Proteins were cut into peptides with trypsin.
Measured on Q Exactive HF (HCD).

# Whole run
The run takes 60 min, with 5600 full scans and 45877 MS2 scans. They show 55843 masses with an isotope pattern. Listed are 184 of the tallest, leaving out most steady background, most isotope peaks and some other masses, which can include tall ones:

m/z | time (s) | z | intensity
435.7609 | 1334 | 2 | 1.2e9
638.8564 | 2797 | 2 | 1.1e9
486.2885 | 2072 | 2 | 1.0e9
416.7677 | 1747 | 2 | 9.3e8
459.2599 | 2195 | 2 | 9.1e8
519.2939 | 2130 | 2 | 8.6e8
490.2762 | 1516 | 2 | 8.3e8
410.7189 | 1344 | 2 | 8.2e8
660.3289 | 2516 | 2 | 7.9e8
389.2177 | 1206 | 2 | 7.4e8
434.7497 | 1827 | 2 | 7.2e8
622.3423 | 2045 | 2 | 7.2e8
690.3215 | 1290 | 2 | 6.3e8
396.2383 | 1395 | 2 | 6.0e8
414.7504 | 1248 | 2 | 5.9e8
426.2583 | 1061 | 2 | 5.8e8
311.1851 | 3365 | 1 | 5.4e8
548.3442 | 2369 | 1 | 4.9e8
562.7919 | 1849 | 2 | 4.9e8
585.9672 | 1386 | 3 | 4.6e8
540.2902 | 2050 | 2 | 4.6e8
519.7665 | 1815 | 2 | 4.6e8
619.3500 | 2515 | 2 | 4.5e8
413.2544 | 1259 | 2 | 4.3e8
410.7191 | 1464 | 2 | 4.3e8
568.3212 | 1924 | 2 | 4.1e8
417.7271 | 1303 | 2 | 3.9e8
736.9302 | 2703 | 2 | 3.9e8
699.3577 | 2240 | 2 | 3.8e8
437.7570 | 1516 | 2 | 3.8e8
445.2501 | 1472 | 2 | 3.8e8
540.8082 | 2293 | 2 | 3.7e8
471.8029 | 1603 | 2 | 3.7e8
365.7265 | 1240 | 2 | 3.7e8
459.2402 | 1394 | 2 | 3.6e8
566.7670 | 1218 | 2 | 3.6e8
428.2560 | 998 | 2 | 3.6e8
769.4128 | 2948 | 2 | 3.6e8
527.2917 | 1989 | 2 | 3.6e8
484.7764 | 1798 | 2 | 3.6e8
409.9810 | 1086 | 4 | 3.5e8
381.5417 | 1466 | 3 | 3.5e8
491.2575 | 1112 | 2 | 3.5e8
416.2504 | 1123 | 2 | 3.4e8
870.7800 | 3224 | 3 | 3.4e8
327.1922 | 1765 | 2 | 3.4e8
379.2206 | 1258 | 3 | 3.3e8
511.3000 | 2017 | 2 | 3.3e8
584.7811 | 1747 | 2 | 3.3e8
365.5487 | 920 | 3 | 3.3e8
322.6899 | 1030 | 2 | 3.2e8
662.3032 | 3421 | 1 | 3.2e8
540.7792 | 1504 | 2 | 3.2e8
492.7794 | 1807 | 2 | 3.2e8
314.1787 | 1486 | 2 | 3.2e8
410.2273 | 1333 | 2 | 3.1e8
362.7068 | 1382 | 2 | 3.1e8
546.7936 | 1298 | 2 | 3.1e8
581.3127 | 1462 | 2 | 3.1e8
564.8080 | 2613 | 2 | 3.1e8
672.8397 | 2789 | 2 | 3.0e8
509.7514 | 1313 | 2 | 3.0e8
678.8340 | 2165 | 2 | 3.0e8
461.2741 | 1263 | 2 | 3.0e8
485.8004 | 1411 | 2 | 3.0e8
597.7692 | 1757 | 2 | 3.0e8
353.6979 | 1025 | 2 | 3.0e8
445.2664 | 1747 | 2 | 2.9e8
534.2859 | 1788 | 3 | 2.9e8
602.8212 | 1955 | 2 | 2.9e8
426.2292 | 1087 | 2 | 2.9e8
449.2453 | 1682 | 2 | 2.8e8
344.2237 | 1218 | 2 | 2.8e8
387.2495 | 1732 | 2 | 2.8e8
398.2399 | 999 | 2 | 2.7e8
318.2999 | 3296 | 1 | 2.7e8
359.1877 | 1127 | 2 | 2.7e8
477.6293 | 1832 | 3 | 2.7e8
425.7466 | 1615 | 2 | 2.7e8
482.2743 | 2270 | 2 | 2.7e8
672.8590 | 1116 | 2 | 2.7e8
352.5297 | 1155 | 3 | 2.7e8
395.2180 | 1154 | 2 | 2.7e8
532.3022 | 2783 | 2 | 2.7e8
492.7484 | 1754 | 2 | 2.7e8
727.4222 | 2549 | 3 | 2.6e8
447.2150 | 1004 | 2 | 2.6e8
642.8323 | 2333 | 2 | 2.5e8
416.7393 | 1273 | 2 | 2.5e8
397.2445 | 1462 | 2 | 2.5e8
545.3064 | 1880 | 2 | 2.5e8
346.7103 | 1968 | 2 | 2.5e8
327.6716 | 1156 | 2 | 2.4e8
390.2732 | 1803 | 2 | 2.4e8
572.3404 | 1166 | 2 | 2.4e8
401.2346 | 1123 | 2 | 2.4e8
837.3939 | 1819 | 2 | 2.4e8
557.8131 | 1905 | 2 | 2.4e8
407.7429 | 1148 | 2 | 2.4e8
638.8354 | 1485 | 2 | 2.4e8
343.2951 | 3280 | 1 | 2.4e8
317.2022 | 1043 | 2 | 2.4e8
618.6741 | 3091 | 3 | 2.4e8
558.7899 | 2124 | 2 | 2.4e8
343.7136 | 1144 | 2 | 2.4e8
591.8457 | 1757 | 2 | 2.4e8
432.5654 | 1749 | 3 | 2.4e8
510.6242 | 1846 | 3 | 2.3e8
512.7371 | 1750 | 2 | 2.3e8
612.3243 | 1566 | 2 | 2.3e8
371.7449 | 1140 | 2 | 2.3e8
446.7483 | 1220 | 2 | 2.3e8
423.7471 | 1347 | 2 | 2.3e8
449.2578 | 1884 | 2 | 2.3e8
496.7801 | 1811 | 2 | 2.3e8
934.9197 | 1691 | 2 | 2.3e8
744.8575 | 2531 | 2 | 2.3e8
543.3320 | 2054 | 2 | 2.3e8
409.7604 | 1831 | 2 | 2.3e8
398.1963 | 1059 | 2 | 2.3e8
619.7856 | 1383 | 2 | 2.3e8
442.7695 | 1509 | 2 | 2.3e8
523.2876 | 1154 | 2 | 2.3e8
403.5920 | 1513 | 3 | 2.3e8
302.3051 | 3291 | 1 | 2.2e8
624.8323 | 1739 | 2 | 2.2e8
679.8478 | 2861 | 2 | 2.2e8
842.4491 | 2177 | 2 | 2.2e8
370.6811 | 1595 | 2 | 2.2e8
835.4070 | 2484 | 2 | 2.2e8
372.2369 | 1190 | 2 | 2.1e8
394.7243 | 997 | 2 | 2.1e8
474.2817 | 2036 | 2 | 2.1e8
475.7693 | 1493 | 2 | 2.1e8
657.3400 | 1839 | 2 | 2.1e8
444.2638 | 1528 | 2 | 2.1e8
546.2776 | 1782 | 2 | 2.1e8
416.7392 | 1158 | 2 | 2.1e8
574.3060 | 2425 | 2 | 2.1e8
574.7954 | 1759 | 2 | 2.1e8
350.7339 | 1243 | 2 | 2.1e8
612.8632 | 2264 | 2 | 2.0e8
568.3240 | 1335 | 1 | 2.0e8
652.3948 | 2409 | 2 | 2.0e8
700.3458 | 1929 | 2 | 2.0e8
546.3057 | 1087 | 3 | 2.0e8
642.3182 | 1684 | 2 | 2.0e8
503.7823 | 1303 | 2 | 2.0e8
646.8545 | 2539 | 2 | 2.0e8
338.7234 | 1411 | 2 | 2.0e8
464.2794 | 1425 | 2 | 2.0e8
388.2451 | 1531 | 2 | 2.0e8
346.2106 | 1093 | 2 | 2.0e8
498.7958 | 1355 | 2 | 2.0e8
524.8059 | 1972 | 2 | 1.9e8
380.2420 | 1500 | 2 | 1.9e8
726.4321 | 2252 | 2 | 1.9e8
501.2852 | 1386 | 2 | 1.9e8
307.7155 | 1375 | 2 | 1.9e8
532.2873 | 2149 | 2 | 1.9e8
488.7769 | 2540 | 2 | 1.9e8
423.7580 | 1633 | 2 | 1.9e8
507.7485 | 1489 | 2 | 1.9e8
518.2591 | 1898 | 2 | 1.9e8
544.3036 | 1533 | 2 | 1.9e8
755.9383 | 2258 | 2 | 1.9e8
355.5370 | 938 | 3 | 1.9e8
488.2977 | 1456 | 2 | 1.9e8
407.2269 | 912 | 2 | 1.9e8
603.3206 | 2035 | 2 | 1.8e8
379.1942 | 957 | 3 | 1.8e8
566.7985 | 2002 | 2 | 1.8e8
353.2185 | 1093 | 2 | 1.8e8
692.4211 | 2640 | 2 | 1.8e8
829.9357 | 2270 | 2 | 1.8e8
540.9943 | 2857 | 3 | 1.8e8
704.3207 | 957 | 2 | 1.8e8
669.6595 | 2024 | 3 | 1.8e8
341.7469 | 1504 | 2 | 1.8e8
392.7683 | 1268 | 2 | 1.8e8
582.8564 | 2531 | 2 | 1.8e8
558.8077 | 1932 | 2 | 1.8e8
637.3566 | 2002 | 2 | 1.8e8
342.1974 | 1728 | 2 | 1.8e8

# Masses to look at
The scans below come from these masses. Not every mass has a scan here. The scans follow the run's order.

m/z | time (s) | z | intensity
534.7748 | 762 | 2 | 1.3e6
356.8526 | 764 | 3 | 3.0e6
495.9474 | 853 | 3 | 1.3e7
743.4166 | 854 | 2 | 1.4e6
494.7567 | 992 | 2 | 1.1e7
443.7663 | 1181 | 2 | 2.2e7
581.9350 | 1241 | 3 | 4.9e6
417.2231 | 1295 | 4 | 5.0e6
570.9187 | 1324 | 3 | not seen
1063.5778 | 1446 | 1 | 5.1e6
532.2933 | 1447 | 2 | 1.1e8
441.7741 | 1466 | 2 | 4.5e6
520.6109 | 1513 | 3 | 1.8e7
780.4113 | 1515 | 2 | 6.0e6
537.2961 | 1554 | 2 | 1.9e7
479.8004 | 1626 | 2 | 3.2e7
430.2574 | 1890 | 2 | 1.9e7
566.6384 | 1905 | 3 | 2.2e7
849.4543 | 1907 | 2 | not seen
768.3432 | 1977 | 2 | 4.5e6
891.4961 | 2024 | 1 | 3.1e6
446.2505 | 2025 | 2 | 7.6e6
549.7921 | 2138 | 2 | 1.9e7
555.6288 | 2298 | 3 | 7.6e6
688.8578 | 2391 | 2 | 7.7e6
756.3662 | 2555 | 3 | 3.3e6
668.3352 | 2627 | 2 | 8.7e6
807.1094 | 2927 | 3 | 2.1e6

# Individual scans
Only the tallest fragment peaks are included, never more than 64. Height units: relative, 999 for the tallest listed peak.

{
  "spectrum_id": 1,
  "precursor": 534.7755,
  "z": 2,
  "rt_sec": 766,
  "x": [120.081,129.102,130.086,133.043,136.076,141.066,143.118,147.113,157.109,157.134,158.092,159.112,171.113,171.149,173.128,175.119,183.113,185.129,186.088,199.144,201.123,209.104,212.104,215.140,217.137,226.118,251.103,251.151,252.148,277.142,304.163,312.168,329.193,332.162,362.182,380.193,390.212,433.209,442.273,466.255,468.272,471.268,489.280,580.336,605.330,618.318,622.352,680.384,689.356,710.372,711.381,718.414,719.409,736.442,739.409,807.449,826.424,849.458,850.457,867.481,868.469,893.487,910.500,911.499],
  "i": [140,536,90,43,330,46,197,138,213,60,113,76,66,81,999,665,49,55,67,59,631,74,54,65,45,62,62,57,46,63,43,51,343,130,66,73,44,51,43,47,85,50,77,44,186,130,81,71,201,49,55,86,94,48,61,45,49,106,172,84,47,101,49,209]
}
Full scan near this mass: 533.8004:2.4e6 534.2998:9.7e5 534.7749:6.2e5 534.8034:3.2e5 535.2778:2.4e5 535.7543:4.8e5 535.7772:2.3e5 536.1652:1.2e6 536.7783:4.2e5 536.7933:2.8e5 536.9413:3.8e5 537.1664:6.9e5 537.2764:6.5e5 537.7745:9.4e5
Assignments: y1 = 175.119 | y4 = 390.212 | y5 = 489.280 | y6 = 618.318 | y7 = 689.356 | y8 = 826.424 | b3 = 380.193 | y1-H2O = 157.109 | y1-NH3 = 158.092 | y5-H2O = 471.268 | b3-H2O = 362.182 | a2 = 215.140
Proposed peptide: ELHAEVGASR
Reliability: 95%

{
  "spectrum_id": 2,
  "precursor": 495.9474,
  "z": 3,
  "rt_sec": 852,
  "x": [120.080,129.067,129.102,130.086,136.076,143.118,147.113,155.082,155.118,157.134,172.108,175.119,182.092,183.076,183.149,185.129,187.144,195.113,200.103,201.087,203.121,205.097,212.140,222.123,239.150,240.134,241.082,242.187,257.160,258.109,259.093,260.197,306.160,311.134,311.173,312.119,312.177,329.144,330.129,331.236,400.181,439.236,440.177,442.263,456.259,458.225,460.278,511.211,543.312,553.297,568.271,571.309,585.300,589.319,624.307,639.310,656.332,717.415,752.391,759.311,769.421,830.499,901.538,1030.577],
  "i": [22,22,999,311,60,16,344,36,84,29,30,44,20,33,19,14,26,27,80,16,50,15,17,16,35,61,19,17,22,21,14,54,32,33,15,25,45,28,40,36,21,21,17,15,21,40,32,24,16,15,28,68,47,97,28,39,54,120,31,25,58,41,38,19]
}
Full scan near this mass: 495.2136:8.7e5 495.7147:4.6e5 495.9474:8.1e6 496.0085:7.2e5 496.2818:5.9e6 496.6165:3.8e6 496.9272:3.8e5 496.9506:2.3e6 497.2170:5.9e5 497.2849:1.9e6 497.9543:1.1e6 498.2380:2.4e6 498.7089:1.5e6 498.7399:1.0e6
Assignments: y1 = 147.113 | y2 = 260.197 | y3 = 331.236 | y4 = 460.278 | y5 = 589.319 | y6 = 717.415 | y7 = 830.499 | y8 = 901.538 | y9 = 1030.577 | b2 = 257.160 | b4 = 456.259 | b5 = 585.300 | b6 = 656.332 | b7 = 769.421 | y1-H2O = 129.102 | y1-NH3 = 130.086 | y2-H2O = 242.187 | y4-H2O = 442.263 | y5-H2O = 571.309 | b2-H2O = 239.150 | b2-NH3 = 240.134 | b2-H2O(2+) = 120.080 | b3-NH3 = 311.173 | b4-NH3 = 439.236 | b5-NH3 = 568.271 | b6-NH3 = 639.310 | b7-NH3 = 752.391 | internal AI-CO = 157.134 | internal QA-CO = 172.108 | internal EA-H2O = 183.076 | internal AI = 185.129 | internal QA = 200.103 | internal EA = 201.087 | internal EE-H2O = 241.082 | internal QE = 258.109 | internal EE = 259.093 | internal AQE-H2O = 311.134 | internal EEA-H2O = 312.119 | internal AQE = 329.144 | internal EEA = 330.129 | internal AQEA = 400.181 | internal KEEA = 458.225
Proposed peptide: KQAQEAIKEEALK
Reliability: 99%

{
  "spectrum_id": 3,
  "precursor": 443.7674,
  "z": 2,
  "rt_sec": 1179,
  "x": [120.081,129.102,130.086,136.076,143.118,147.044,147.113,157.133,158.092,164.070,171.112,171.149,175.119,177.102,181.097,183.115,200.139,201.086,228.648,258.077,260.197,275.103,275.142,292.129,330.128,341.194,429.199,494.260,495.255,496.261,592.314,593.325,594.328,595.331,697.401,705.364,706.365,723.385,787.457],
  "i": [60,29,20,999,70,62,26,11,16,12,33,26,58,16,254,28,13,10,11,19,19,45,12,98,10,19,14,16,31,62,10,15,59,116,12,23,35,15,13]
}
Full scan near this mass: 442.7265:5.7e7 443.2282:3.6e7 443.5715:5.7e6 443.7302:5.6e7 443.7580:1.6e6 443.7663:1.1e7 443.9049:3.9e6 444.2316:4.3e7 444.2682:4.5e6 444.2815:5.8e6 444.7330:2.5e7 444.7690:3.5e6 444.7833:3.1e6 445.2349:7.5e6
Assignments: y1 = 147.113 | y2 = 260.197 | y7 = 787.457 | b2 = 171.112 | b4 = 429.199 | y1-H2O = 129.102 | y1-NH3 = 130.086 | a2 = 143.118
Proposed peptide: VAEEVVLK
Reliability: 85%

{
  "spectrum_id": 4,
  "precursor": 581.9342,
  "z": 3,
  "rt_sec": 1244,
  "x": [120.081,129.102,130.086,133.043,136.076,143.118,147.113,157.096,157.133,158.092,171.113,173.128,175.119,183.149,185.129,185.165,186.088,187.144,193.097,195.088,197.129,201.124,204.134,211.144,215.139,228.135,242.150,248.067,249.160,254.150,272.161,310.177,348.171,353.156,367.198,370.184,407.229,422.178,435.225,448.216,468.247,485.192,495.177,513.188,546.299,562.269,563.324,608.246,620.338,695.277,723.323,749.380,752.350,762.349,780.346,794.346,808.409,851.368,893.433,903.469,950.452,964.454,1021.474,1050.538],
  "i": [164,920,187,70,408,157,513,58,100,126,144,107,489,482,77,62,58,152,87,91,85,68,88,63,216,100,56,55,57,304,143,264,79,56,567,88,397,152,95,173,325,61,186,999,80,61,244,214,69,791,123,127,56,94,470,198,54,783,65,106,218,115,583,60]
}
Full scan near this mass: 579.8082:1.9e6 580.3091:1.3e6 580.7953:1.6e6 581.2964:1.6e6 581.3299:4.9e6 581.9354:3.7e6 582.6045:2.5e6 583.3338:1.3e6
Assignments: y1 = 175.119 | y4 = 448.216 | y5 = 608.246 | y6 = 695.277 | y7 = 794.346 | y8 = 851.368 | y9 = 964.454 | y10 = 1021.474 | b2 = 195.088 | b4 = 353.156 | b5 = 513.188 | b7 = 723.323 | b8 = 780.346 | b9 = 893.433 | b10 = 950.452 | y1-NH3 = 158.092 | b5-H2O = 495.177 | a5 = 485.192 | a8 = 752.350 | internal GV-CO = 129.102 | internal IG-CO = 143.118 | internal GV = 157.096 | internal IG = 171.113 | internal PI-CO = 183.149 | internal PI = 211.144 | internal GLG = 228.135 | immonium C(cam) = 133.043
Proposed peptide: HGASC[Carbamidomethyl]PIGLGVSC[Carbamidomethyl]SADR
Reliability: 99%

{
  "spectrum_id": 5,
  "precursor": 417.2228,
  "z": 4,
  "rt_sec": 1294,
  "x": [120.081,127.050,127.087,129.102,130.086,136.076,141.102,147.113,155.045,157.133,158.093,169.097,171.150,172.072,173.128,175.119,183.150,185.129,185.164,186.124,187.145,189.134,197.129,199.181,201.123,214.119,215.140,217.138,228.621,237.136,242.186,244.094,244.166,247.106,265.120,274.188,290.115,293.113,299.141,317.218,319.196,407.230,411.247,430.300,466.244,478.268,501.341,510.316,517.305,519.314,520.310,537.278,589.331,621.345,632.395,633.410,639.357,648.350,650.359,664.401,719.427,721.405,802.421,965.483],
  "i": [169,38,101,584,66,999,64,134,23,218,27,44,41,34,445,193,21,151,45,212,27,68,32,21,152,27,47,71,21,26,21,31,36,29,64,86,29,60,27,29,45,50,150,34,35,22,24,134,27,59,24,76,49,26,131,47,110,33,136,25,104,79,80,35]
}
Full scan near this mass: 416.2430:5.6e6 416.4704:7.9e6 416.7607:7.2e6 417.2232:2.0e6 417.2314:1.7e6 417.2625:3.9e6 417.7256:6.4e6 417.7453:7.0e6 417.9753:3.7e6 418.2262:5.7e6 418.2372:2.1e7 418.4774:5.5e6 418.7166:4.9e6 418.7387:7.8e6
Assignments: y1 = 175.119 | y2 = 274.188 | y3 = 411.247 | y4 = 510.316 | y5 = 639.357 | y6 = 802.421 | y7 = 965.483 | b2 = 214.119 | y1-NH3 = 158.093 | y5-H2O = 621.345 | a2 = 186.124 | immonium Y = 136.076
Proposed peptide: NVLKNEYYEVHVR via the M+3 peak
Reliability: 99%

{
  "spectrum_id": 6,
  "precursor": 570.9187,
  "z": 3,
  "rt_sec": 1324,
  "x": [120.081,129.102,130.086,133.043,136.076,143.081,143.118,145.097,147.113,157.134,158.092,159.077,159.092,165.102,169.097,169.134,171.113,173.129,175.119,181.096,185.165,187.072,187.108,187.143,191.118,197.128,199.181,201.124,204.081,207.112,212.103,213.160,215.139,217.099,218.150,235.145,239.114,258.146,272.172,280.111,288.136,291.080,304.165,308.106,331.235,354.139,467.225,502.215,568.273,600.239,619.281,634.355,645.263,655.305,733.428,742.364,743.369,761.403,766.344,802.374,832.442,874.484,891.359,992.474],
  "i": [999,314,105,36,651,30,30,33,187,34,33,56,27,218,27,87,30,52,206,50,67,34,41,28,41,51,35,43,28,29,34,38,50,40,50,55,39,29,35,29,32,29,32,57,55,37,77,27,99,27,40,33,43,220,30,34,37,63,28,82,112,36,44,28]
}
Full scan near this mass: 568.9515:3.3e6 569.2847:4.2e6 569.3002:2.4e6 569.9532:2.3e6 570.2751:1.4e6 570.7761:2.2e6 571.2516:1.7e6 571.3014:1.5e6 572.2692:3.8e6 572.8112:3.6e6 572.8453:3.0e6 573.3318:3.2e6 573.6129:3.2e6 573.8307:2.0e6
Assignments: y1 = 175.119 | y2 = 304.165 | y3 = 467.225 | y4 = 568.273 | y5 = 655.305 | y6 = 802.374 | b5 = 645.263 | y1-NH3 = 158.092 | b7-H2O = 891.359 | internal TH = 239.114 | internal THD = 354.139 | immonium F = 120.081 | immonium Y = 136.076
Proposed peptide: YQTHDYTFSTYER
Reliability: 99%
Probable second peptide in the scan: FC[Carbamidomethyl]ASDEVLAK, 2+, precursor 570.27. Ions: y1 = 147.113 | y2 = 218.150 | b2 = 308.106 | y3 = 331.235 | y7 = 761.403 | y8 = 832.442 | y9 = 992.474

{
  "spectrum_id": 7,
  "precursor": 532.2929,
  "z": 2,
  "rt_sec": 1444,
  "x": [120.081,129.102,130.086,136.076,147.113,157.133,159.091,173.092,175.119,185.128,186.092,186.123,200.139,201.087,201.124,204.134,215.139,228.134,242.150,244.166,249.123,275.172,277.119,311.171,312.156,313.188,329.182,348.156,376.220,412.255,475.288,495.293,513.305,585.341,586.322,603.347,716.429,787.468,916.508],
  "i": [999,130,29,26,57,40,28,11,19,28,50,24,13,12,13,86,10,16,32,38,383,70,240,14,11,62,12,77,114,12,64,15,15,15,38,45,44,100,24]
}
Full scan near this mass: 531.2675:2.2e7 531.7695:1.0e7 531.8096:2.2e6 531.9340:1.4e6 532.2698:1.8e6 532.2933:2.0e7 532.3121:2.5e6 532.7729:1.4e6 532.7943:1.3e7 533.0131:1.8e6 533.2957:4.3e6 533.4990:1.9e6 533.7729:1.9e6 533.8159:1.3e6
Assignments: y1 = 147.113 | y2 = 204.134 | y3 = 275.172 | y4 = 376.220 | y5 = 475.288 | y6 = 603.347 | y7 = 716.429 | y8 = 787.468 | y9 = 916.508 | b2 = 277.119 | b3 = 348.156 | y1-H2O = 129.102 | y1-NH3 = 130.086 | y2-H2O = 186.123 | y6-H2O = 585.341 | y6-NH3 = 586.322 | a2 = 249.123 | internal AL-CO = 157.133 | internal TA = 173.092 | internal AL = 185.128 | internal QV-CO = 200.139 | internal EA = 201.087 | internal VT = 201.124 | internal QV = 228.134 | internal LQ = 242.150 | internal QVT-H2O = 311.171 | internal ALQ = 313.188 | internal QVT = 329.182 | internal ALQV = 412.255 | immonium F = 120.081
Proposed peptide: FEALQVTAGK
Reliability: 99%

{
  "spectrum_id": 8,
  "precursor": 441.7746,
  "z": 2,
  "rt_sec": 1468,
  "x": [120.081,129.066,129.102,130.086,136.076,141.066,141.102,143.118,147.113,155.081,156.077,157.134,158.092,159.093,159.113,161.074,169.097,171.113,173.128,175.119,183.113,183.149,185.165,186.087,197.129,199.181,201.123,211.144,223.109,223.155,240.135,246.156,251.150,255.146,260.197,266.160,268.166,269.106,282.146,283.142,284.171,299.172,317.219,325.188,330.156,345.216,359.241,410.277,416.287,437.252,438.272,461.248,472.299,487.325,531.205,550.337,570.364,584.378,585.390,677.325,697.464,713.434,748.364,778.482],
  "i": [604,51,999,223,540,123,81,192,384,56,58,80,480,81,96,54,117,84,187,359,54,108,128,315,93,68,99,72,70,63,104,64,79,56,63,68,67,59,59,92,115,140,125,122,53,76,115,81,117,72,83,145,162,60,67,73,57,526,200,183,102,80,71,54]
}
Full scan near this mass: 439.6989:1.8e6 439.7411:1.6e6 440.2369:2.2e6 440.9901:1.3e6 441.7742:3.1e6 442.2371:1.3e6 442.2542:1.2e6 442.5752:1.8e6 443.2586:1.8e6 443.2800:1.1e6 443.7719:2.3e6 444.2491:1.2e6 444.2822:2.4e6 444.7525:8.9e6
Assignments: y1 = 147.113 | y2 = 260.197 | y3 = 317.219 | y4 = 416.287 | y5 = 487.325 | y6 = 584.378 | y7 = 697.464 | b2 = 186.087 | b3 = 299.172 | y1-H2O = 129.102 | y1-NH3 = 130.086 | b3-NH3 = 282.146 | a2 = 158.092 | internal PAV = 268.166 | internal PAVG = 325.188 | internal PAVGL = 438.272
Proposed peptide: NALPAVGLK
Reliability: 99%

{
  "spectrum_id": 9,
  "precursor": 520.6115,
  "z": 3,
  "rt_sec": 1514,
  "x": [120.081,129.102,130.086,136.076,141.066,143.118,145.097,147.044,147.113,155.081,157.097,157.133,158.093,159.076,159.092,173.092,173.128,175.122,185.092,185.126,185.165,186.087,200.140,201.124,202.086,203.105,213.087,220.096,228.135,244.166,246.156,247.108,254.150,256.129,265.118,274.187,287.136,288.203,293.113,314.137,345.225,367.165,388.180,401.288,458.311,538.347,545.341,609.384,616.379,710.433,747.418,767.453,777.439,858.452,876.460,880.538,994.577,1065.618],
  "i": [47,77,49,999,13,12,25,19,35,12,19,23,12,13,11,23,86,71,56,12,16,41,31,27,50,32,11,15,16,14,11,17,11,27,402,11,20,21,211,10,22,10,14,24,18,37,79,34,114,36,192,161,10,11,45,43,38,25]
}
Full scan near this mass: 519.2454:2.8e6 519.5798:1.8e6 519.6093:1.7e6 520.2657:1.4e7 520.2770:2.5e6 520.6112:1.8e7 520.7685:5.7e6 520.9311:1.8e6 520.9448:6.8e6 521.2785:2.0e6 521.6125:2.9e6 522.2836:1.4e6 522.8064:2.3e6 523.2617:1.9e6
Assignments: y1 = 175.122 | y2 = 288.203 | y3 = 401.288 | y4 = 538.347 | y5 = 609.384 | y6 = 710.433 | y7 = 767.453 | y8 = 880.538 | y9 = 994.577 | y10 = 1065.618 | b2 = 293.113 | y1-NH3 = 158.093 | a2 = 265.118 | internal GT-H2O = 141.066 | internal TA-CO = 145.097 | internal TA-H2O = 155.081 | internal GT = 159.076 | internal TA = 173.092 | internal TT-H2O = 185.092 | internal AN = 186.087 | internal NL-CO = 200.140 | internal TT = 203.105 | internal NL = 228.135 | internal TAN = 287.136 | internal TTAN = 388.180 | immonium Y = 136.076
Proposed peptide: YETTANLGTAHLLR
Reliability: 99%

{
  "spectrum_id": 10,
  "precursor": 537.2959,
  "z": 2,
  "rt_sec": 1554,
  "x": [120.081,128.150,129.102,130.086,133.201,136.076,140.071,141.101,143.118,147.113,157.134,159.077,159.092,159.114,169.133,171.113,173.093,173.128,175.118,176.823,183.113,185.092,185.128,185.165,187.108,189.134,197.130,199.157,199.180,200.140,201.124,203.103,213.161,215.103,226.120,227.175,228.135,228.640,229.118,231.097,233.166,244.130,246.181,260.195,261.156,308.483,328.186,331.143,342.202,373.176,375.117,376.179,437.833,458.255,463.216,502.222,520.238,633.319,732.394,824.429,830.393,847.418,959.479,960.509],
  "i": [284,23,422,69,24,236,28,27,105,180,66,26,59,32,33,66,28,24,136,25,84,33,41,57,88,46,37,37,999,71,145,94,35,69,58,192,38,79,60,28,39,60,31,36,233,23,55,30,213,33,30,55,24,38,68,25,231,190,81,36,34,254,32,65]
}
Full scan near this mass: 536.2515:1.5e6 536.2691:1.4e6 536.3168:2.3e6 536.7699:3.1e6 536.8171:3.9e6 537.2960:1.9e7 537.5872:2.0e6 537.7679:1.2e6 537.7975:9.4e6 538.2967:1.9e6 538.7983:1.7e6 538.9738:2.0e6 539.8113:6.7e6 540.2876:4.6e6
Assignments: y1 = 147.113 | y2 = 261.156 | y3 = 376.179 | y4 = 463.216 | y5 = 520.238 | y6 = 633.319 | y7 = 732.394 | y8 = 847.418 | y9 = 960.509 | b2 = 227.175 | b3 = 342.202 | y1-H2O = 129.102 | y1-NH3 = 130.086 | y2-NH3 = 244.130 | y5-H2O = 502.222 | y8-NH3 = 830.393 | a2 = 199.180 | internal LG-CO = 143.118 | internal LG = 171.113 | internal VL-CO = 185.165 | internal N[Deamidated]V-CO = 187.108 | internal IN[Deamidated]-CO = 201.124 | internal VL = 213.161 | internal N[Deamidated]V = 215.103 | internal IN[Deamidated] = 229.118 | internal IN[Deamidated]V = 328.186
Proposed peptide: IIN[Deamidated]VLGSDNK
Reliability: 50%
Could also be: ILN[Deamidated]VLGSDNK, probability 50%
The I/L forms fit the peaks equally well.

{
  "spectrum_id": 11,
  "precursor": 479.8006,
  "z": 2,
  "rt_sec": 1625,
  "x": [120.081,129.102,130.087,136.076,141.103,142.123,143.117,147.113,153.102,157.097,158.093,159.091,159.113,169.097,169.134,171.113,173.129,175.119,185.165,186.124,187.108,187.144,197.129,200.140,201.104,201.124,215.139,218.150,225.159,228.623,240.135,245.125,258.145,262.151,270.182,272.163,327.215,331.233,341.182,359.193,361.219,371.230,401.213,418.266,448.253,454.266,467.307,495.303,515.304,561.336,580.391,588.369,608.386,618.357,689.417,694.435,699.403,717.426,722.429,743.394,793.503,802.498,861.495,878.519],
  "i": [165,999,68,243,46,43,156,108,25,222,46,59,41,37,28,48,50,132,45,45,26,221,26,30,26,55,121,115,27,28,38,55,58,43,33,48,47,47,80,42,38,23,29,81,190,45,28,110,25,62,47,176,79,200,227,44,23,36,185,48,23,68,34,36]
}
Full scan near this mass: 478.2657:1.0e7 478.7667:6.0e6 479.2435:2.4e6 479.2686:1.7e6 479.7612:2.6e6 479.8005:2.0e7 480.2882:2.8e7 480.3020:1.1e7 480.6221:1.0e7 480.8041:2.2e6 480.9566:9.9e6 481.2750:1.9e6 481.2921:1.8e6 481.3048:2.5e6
Assignments: y1 = 147.113 | y2 = 218.150 | y3 = 331.233 | y4 = 418.266 | y6 = 588.369 | y7 = 689.417 | y8 = 802.498 | b2 = 157.097 | b3 = 270.182 | b4 = 371.230 | y1-NH3 = 130.087 | y2-H2O = 200.140 | y2-NH3 = 201.124 | a2 = 129.102 | internal GIS-H2O = 240.135 | internal GIS = 258.145 | internal TGIS = 359.193
Proposed peptide: GVITGISIAK
Reliability: 99%

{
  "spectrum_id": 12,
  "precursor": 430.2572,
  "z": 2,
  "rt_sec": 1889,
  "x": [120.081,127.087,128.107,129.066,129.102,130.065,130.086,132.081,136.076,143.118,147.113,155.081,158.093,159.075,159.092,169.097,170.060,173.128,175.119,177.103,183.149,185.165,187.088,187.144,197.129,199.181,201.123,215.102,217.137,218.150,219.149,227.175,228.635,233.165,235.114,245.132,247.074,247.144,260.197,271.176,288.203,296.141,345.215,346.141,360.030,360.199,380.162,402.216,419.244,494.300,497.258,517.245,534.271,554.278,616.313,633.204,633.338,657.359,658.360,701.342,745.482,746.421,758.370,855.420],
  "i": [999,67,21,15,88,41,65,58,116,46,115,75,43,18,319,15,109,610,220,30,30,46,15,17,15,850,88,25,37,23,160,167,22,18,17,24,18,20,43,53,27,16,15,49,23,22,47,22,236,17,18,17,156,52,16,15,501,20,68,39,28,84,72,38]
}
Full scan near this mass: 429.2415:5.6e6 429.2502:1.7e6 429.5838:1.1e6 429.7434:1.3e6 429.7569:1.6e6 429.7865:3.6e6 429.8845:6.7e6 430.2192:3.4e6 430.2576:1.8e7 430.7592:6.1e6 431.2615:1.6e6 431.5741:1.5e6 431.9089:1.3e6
Assignments: y1 = 175.119 | y2 = 288.203 | y3 = 419.244 | y4 = 534.271 | y5 = 633.338 | y6 = 746.421 | b2 = 227.175 | y1-NH3 = 158.093 | y2-NH3 = 271.176 | y3-NH3 = 402.216 | y4-NH3 = 517.245 | y5-NH3 = 616.313 | a2 = 199.181 | internal VDM = 346.141
Proposed peptide: LIVDMIR
Reliability: 99%
Probable second peptide in the scan: FVWPGFGHNAR, 3+, precursor 429.88. Ions: b2 = 247.144 | y3 = 360.199 | y4 = 497.258 | y5 = 554.278 | y7 = 758.370 | y8 = 855.420

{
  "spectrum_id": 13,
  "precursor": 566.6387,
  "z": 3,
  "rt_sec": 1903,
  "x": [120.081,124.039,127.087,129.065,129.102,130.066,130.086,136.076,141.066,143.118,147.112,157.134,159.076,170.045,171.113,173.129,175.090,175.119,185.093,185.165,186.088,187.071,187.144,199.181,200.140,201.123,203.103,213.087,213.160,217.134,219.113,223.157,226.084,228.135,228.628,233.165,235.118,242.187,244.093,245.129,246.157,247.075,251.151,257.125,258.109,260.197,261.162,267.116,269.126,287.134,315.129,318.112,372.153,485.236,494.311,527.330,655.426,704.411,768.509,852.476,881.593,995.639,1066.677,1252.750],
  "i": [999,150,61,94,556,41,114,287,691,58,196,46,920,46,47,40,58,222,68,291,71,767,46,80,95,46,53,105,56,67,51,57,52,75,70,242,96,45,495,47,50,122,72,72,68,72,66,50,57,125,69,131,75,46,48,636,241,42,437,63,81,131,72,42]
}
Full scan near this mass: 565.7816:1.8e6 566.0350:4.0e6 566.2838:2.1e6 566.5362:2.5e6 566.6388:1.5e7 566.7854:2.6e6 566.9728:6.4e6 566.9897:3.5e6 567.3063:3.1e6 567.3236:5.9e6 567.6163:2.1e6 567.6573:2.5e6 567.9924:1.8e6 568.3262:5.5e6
Assignments: y1 = 175.119 | y2 = 246.157 | y5 = 527.330 | y6 = 655.426 | y7 = 768.509 | y8 = 881.593 | y9 = 995.639 | y10 = 1066.677 | b2 = 187.071 | b3 = 244.093 | b4 = 315.129 | b3-H2O = 226.084 | a2 = 159.076 | a4 = 287.134 | internal GA = 129.065 | internal AN = 186.088 | internal NI-CO = 200.140 | internal NI = 228.135 | internal LK = 242.187 | internal MD = 247.075 | internal AAN = 257.125 | internal EGA = 258.109 | internal AMD = 318.112 | internal DAAN = 372.153
Proposed peptide: GEGAMDAANILKPALAR
Reliability: 99%

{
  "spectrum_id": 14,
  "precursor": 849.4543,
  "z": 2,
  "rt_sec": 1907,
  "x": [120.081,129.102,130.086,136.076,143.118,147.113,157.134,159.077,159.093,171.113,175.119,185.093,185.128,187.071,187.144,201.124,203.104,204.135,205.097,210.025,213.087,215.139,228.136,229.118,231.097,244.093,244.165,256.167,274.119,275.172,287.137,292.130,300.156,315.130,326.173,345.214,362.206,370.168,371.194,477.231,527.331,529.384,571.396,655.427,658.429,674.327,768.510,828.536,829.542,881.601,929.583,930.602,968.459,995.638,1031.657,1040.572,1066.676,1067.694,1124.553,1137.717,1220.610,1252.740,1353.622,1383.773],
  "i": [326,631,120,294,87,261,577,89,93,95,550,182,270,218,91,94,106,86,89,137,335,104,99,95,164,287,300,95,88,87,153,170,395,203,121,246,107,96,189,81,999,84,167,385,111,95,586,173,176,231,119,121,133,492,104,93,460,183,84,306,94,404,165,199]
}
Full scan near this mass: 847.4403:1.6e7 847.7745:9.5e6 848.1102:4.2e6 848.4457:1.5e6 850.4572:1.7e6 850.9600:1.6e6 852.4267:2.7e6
Same neutral mass as scan 13, at another charge and at about the same time. The peaks in common include that scan's b4, y1, y5, y6, y7, y8, y9 and y10.
Assignments: y1 = 175.119 | y5 = 527.331 | y6 = 655.427 | y7 = 768.510 | y8 = 881.601 | y9 = 995.638 | y10 = 1066.676 | y11 = 1137.717 | y12 = 1252.740 | y13 = 1383.773 | b2 = 187.071 | b3 = 244.093 | b4 = 315.130 | a2 = 159.077 | a4 = 287.137 | internal ALA = 256.167
Proposed peptide: GEGAMDAANILKPALAR
Reliability: 99%

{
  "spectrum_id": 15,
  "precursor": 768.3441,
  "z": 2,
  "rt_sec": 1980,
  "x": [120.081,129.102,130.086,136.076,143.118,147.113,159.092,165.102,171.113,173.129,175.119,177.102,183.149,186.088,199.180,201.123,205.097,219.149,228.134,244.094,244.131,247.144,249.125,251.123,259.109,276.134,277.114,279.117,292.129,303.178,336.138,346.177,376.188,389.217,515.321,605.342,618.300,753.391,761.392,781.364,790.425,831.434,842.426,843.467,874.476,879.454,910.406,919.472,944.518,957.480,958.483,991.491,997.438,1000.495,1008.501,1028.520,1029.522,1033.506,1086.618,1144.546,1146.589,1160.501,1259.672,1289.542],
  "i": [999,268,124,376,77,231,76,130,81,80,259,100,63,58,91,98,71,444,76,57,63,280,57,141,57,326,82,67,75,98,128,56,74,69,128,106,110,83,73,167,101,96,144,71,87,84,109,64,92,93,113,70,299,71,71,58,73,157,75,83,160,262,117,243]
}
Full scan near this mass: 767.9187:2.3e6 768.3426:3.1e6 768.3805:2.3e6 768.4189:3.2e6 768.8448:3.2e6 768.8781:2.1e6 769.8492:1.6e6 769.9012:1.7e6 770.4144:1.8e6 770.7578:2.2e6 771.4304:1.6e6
Assignments: y1 = 175.119 | y3 = 303.178 | y5 = 618.300 | y6 = 781.364 | y7 = 910.406 | y8 = 997.438 | y9 = 1160.501 | y10 = 1289.542 | b2 = 247.144 | b3 = 376.188 | a2 = 219.149 | immonium F = 120.081 | immonium Y = 136.076 | immonium W = 159.092
Proposed peptide: VFEYSEYWEGAR
Reliability: 99%

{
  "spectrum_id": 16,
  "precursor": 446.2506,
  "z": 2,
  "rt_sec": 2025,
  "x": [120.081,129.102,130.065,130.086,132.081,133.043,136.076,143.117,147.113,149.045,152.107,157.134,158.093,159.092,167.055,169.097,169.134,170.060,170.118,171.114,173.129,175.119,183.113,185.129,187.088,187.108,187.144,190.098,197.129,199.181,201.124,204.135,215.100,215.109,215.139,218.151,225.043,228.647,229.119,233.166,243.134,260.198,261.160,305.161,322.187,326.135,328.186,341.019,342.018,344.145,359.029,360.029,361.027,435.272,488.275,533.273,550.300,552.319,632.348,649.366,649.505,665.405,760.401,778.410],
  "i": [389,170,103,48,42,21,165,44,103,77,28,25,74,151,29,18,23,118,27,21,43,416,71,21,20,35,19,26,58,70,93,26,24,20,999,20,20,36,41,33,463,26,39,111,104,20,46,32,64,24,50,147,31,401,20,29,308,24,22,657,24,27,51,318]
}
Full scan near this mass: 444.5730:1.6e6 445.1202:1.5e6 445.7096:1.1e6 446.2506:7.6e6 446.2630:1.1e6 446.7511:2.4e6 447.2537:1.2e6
Assignments: y1 = 175.119 | y2 = 322.187 | y3 = 435.272 | y4 = 550.300 | y5 = 649.366 | y6 = 778.410 | b2 = 243.134 | y1-NH3 = 158.093 | y2-NH3 = 305.161 | y4-NH3 = 533.273 | y6-H2O = 760.401 | a2 = 215.139 | internal EV-CO = 201.124 | internal EV = 229.119 | internal LF-CO = 233.166 | internal LF = 261.160 | internal EVD-H2O = 326.135 | internal VDL = 328.186 | internal EVD = 344.145 | immonium F = 120.081
Proposed peptide: LEVDLFR
Reliability: 99%

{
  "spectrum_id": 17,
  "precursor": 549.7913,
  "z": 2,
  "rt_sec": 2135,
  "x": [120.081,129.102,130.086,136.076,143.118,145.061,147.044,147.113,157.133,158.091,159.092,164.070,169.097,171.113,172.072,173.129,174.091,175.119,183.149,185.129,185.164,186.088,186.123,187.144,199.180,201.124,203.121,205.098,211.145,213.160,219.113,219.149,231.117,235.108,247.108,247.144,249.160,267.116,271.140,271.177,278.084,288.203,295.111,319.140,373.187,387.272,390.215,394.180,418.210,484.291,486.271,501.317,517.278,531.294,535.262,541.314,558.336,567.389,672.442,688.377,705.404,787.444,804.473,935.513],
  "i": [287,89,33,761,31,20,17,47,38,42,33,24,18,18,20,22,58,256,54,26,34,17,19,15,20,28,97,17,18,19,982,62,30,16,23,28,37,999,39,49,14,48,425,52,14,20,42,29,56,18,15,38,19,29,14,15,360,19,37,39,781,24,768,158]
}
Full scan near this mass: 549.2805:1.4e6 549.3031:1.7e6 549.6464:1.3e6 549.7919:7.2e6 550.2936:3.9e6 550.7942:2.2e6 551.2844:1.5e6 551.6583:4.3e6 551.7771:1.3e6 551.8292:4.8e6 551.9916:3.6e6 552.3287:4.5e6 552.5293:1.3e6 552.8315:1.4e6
Assignments: y1 = 175.119 | y2 = 288.203 | y3 = 387.272 | y4 = 501.317 | y5 = 558.336 | y6 = 705.404 | y7 = 804.473 | y8 = 935.513 | b2 = 295.111 | b3 = 394.180 | y1-NH3 = 158.091 | y2-NH3 = 271.177 | y4-NH3 = 484.291 | y5-NH3 = 541.314 | y6-NH3 = 688.377 | y7-NH3 = 787.444 | a2 = 267.116 | internal GN = 172.072 | internal VL-CO = 185.164 | internal MV-CO = 203.121 | internal FG = 205.098 | internal VL = 213.160 | internal VF-CO = 219.149 | internal MV = 231.117 | internal VF = 247.144 | internal GNV = 271.140 | internal FGN = 319.140 | internal VFGN = 418.210 | immonium F = 120.081 | immonium Y = 136.076
Proposed peptide: YMVFGNVLR
Reliability: 99%

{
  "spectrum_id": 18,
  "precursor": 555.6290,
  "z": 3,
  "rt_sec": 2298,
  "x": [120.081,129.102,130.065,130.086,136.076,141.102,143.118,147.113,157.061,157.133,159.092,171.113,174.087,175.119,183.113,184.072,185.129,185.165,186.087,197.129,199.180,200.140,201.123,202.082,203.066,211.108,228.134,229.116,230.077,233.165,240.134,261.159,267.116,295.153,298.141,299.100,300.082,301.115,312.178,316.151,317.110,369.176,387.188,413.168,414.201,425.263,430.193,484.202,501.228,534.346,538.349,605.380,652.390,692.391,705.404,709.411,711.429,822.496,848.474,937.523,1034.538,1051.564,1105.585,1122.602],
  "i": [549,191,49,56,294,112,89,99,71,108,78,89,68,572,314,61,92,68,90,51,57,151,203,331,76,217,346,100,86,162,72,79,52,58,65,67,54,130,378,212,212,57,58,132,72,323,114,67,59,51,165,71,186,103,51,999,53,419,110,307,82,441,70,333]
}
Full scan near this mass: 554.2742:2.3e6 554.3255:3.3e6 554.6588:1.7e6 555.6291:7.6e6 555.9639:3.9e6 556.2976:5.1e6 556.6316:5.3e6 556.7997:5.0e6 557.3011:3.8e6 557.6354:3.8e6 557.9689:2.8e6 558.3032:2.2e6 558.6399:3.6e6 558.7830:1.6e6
Assignments: y1 = 175.119 | y2 = 312.178 | y3 = 425.263 | y4 = 538.349 | y5 = 652.390 | y6 = 709.411 | y7 = 822.496 | y8 = 937.523 | y9 = 1051.564 | y10 = 1122.602 | b2 = 228.134 | b4 = 430.193 | y2-NH3 = 295.153 | y6-NH3 = 692.391 | y9-NH3 = 1034.538 | y10-NH3 = 1105.585 | b2-NH3 = 211.108 | b3-NH3 = 298.141 | b4-NH3 = 413.168 | a2 = 200.140 | internal LG-CO = 143.118 | internal LA-CO = 157.133 | internal LG = 171.113 | internal NS-CO = 174.087 | internal NS-H2O = 184.072 | internal LA = 185.129 | internal AN = 186.087 | internal NS = 202.082 | internal SD = 203.066 | internal ND = 230.077 | internal NSD-H2O = 299.100 | internal AND = 301.115 | internal SDL = 316.151 | internal NSD = 317.110 | internal SDLA = 387.188 | internal DLAN = 414.201
Proposed peptide: INSDLANDLGNLLHR
Reliability: 99%

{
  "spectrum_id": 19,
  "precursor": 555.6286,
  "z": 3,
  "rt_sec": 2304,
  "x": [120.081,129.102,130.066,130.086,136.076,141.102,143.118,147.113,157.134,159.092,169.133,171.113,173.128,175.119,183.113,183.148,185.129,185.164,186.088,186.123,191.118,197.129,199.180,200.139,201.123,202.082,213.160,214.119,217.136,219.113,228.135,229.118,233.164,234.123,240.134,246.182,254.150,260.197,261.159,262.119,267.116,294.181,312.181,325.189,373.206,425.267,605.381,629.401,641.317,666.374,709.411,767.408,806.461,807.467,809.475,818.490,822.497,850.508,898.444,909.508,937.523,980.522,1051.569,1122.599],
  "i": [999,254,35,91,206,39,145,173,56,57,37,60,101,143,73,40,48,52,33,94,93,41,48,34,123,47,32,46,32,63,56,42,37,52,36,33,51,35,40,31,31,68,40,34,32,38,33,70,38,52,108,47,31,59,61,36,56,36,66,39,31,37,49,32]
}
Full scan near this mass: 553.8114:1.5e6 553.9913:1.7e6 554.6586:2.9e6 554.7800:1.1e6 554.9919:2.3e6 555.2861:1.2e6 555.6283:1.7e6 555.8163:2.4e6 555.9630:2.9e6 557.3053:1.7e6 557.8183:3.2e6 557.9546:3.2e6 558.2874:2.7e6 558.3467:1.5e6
Same precursor as scan 18 and at about the same time. Recurring here: that scan's y1, y2, y3, y6, y7, y8, y9 and y10.
Assignments: y1 = 175.119 | y2 = 312.181 | y3 = 425.267 | y6 = 709.411 | y7 = 822.497 | y8 = 937.523 | y9 = 1051.569 | y10 = 1122.599 | b2 = 228.135 | y4-NH3(2+) = 261.159 | a2 = 200.139
Proposed peptide: INSDLANDLGNLLHR
Reliability: 90%

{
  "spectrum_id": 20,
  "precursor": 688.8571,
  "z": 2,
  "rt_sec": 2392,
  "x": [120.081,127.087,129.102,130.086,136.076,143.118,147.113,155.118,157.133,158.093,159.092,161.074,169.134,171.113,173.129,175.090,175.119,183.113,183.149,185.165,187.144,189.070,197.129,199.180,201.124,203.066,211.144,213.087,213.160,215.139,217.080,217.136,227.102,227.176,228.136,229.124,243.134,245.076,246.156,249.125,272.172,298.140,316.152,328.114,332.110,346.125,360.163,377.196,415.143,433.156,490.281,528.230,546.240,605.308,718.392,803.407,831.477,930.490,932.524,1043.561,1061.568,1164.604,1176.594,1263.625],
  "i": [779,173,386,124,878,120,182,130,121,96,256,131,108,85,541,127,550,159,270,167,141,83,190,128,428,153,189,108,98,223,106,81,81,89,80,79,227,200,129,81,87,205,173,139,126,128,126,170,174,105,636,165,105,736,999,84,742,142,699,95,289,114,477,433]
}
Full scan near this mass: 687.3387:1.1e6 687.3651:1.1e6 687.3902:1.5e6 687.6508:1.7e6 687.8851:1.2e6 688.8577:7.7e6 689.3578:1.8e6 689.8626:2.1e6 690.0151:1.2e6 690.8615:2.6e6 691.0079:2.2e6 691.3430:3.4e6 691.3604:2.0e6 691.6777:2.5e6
Assignments: y1 = 175.119 | y2 = 246.156 | y3 = 377.196 | y4 = 490.281 | y5 = 605.308 | y6 = 718.392 | y7 = 831.477 | y8 = 932.524 | y9 = 1061.568 | y10 = 1176.594 | y11 = 1263.625 | b2 = 201.124 | b3 = 316.152 | b5 = 546.240 | y1-NH3 = 158.093 | y9-H2O = 1043.561 | b2-H2O = 183.113 | b3-H2O = 298.140 | b5-H2O = 528.230 | a2 = 173.129 | internal TL-CO = 187.144 | internal TL-H2O = 197.129 | internal LI-CO = 199.180 | internal SD = 203.066 | internal TL = 215.139 | internal DE-CO = 217.080 | internal LI = 227.176 | internal DE = 245.076 | internal DET-H2O = 328.114 | internal SDE = 332.110 | internal DET = 346.125 | internal SDET = 433.156
Proposed peptide: LSDETLIDIMAR
Reliability: 99%

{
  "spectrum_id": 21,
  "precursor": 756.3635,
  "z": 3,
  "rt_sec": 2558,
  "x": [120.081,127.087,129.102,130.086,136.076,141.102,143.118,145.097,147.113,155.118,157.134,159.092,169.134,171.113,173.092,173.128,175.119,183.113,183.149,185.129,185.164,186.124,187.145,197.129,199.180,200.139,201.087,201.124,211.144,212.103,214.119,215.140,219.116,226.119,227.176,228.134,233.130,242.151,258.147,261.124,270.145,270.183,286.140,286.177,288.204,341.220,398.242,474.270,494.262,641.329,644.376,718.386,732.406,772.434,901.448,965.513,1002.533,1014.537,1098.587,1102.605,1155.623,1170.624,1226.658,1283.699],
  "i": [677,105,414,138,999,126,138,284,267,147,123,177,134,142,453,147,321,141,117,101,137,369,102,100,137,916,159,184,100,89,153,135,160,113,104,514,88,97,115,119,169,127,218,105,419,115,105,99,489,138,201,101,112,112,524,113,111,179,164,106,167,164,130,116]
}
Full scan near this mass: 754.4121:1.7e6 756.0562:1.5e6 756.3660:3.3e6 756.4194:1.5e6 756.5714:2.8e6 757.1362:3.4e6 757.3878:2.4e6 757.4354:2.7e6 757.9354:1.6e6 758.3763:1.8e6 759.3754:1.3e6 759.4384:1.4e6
Assignments: y1 = 147.113 | b2 = 214.119 | y1-H2O = 129.102 | y1-NH3 = 130.086 | y2-H2O = 200.139 | y2-NH3 = 201.124 | y3-NH3 = 258.147 | a2 = 186.124 | immonium F = 120.081
Proposed peptide: NVLDC[Carbamidomethyl]FTHTGAFALNAAMGGAK via the M+1 peak
Reliability: 25%
Could also be: GIDAKHWNSYC[Carbamidomethyl]TTTHTFVK via the M+1 peak, probability 20%
The evidence is split between these peptides.

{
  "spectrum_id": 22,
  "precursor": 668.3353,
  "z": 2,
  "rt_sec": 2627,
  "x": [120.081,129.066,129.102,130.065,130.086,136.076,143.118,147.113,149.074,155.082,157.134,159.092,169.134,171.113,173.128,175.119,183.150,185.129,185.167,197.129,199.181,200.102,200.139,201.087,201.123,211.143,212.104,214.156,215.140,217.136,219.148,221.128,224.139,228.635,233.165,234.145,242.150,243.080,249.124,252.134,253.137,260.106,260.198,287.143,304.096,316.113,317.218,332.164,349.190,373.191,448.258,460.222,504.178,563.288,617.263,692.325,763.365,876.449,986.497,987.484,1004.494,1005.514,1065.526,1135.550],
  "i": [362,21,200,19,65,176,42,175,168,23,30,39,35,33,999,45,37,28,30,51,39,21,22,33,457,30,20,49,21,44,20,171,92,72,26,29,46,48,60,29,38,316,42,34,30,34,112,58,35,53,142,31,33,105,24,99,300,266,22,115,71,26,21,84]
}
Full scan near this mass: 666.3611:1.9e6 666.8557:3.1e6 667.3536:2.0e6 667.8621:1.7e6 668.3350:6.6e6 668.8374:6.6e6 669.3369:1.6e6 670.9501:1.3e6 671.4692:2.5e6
Assignments: y1 = 147.113 | y2 = 260.198 | y3 = 317.218 | y4 = 448.258 | y5 = 563.288 | y6 = 692.325 | y7 = 763.365 | y8 = 876.449 | y10 = 1135.550 | b2 = 201.123 | b3 = 332.164 | b4 = 460.222 | y1-H2O = 129.102 | y1-NH3 = 130.086 | y9-H2O = 986.497 | y9-NH3 = 987.484 | a2 = 173.128 | internal GI-CO = 143.118 | internal LA-CO = 157.134 | internal GI = 171.113 | internal LA = 185.129 | internal AE = 201.087 | internal QL-CO = 214.156 | internal QL = 242.150 | internal MQ = 260.106 | internal DMG = 304.096 | internal AED = 316.113 | internal LMQ = 373.191
Proposed peptide: SLMQLAEDMGIK
Reliability: 99%

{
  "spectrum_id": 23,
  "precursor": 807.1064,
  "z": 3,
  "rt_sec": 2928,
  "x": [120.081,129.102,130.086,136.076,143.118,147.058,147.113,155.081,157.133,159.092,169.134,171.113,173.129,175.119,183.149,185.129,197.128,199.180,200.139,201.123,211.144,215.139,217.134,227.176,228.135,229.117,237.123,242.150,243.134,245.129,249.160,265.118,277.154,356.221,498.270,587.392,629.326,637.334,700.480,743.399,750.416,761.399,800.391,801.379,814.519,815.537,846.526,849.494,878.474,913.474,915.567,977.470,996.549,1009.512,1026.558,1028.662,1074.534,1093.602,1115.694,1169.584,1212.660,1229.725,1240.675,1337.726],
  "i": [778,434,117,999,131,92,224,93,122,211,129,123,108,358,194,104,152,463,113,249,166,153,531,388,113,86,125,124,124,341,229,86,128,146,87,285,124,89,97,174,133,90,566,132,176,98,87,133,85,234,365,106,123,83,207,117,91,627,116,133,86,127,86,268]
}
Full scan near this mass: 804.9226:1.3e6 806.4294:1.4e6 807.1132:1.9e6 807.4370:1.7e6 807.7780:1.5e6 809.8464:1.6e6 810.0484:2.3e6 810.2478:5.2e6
Assignments: y1 = 175.119 | y5 = 587.392 | y6 = 700.480 | y7 = 814.519 | y8 = 915.567 | y9 = 1028.662 | y10 = 1115.694 | y11 = 1229.725 | b2 = 227.176 | b3 = 356.221 | a2 = 199.180 | immonium Y = 136.076
Proposed peptide: LLEVDYSELQNSLTNLSIIVR
Reliability: 99%

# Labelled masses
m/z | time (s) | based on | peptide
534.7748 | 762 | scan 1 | ELHAEVGASR
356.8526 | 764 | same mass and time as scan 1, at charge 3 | ELHAEVGASR
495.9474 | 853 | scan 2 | KQAQEAIKEEALK
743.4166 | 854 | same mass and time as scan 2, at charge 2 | KQAQEAIKEEALK
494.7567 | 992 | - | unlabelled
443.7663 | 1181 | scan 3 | VAEEVVLK
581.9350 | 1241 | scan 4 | HGASC[Carbamidomethyl]PIGLGVSC[Carbamidomethyl]SADR
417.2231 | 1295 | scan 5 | NVLKNEYYEVHVR via the M+3 peak
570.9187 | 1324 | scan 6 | YQTHDYTFSTYER
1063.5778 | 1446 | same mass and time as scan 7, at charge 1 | FEALQVTAGK
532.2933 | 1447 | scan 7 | FEALQVTAGK
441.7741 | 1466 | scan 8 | NALPAVGLK
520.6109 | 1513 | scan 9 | YETTANLGTAHLLR
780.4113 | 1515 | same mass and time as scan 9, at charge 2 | YETTANLGTAHLLR
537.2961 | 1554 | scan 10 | IIN[Deamidated]VLGSDNK (I or L uncertain)
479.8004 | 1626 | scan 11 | GVITGISIAK
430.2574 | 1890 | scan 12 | LIVDMIR
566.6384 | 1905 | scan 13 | GEGAMDAANILKPALAR
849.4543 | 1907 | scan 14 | GEGAMDAANILKPALAR
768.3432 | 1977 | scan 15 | VFEYSEYWEGAR
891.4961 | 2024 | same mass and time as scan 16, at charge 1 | LEVDLFR
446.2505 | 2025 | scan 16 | LEVDLFR
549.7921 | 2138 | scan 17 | YMVFGNVLR
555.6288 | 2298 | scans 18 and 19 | INSDLANDLGNLLHR
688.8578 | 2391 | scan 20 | LSDETLIDIMAR
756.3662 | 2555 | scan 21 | NVLDC[Carbamidomethyl]FTHTGAFALNAAMGGAK via the M+1 peak (only a guess)
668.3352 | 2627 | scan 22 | SLMQLAEDMGIK
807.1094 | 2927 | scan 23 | LLEVDYSELQNSLTNLSIIVR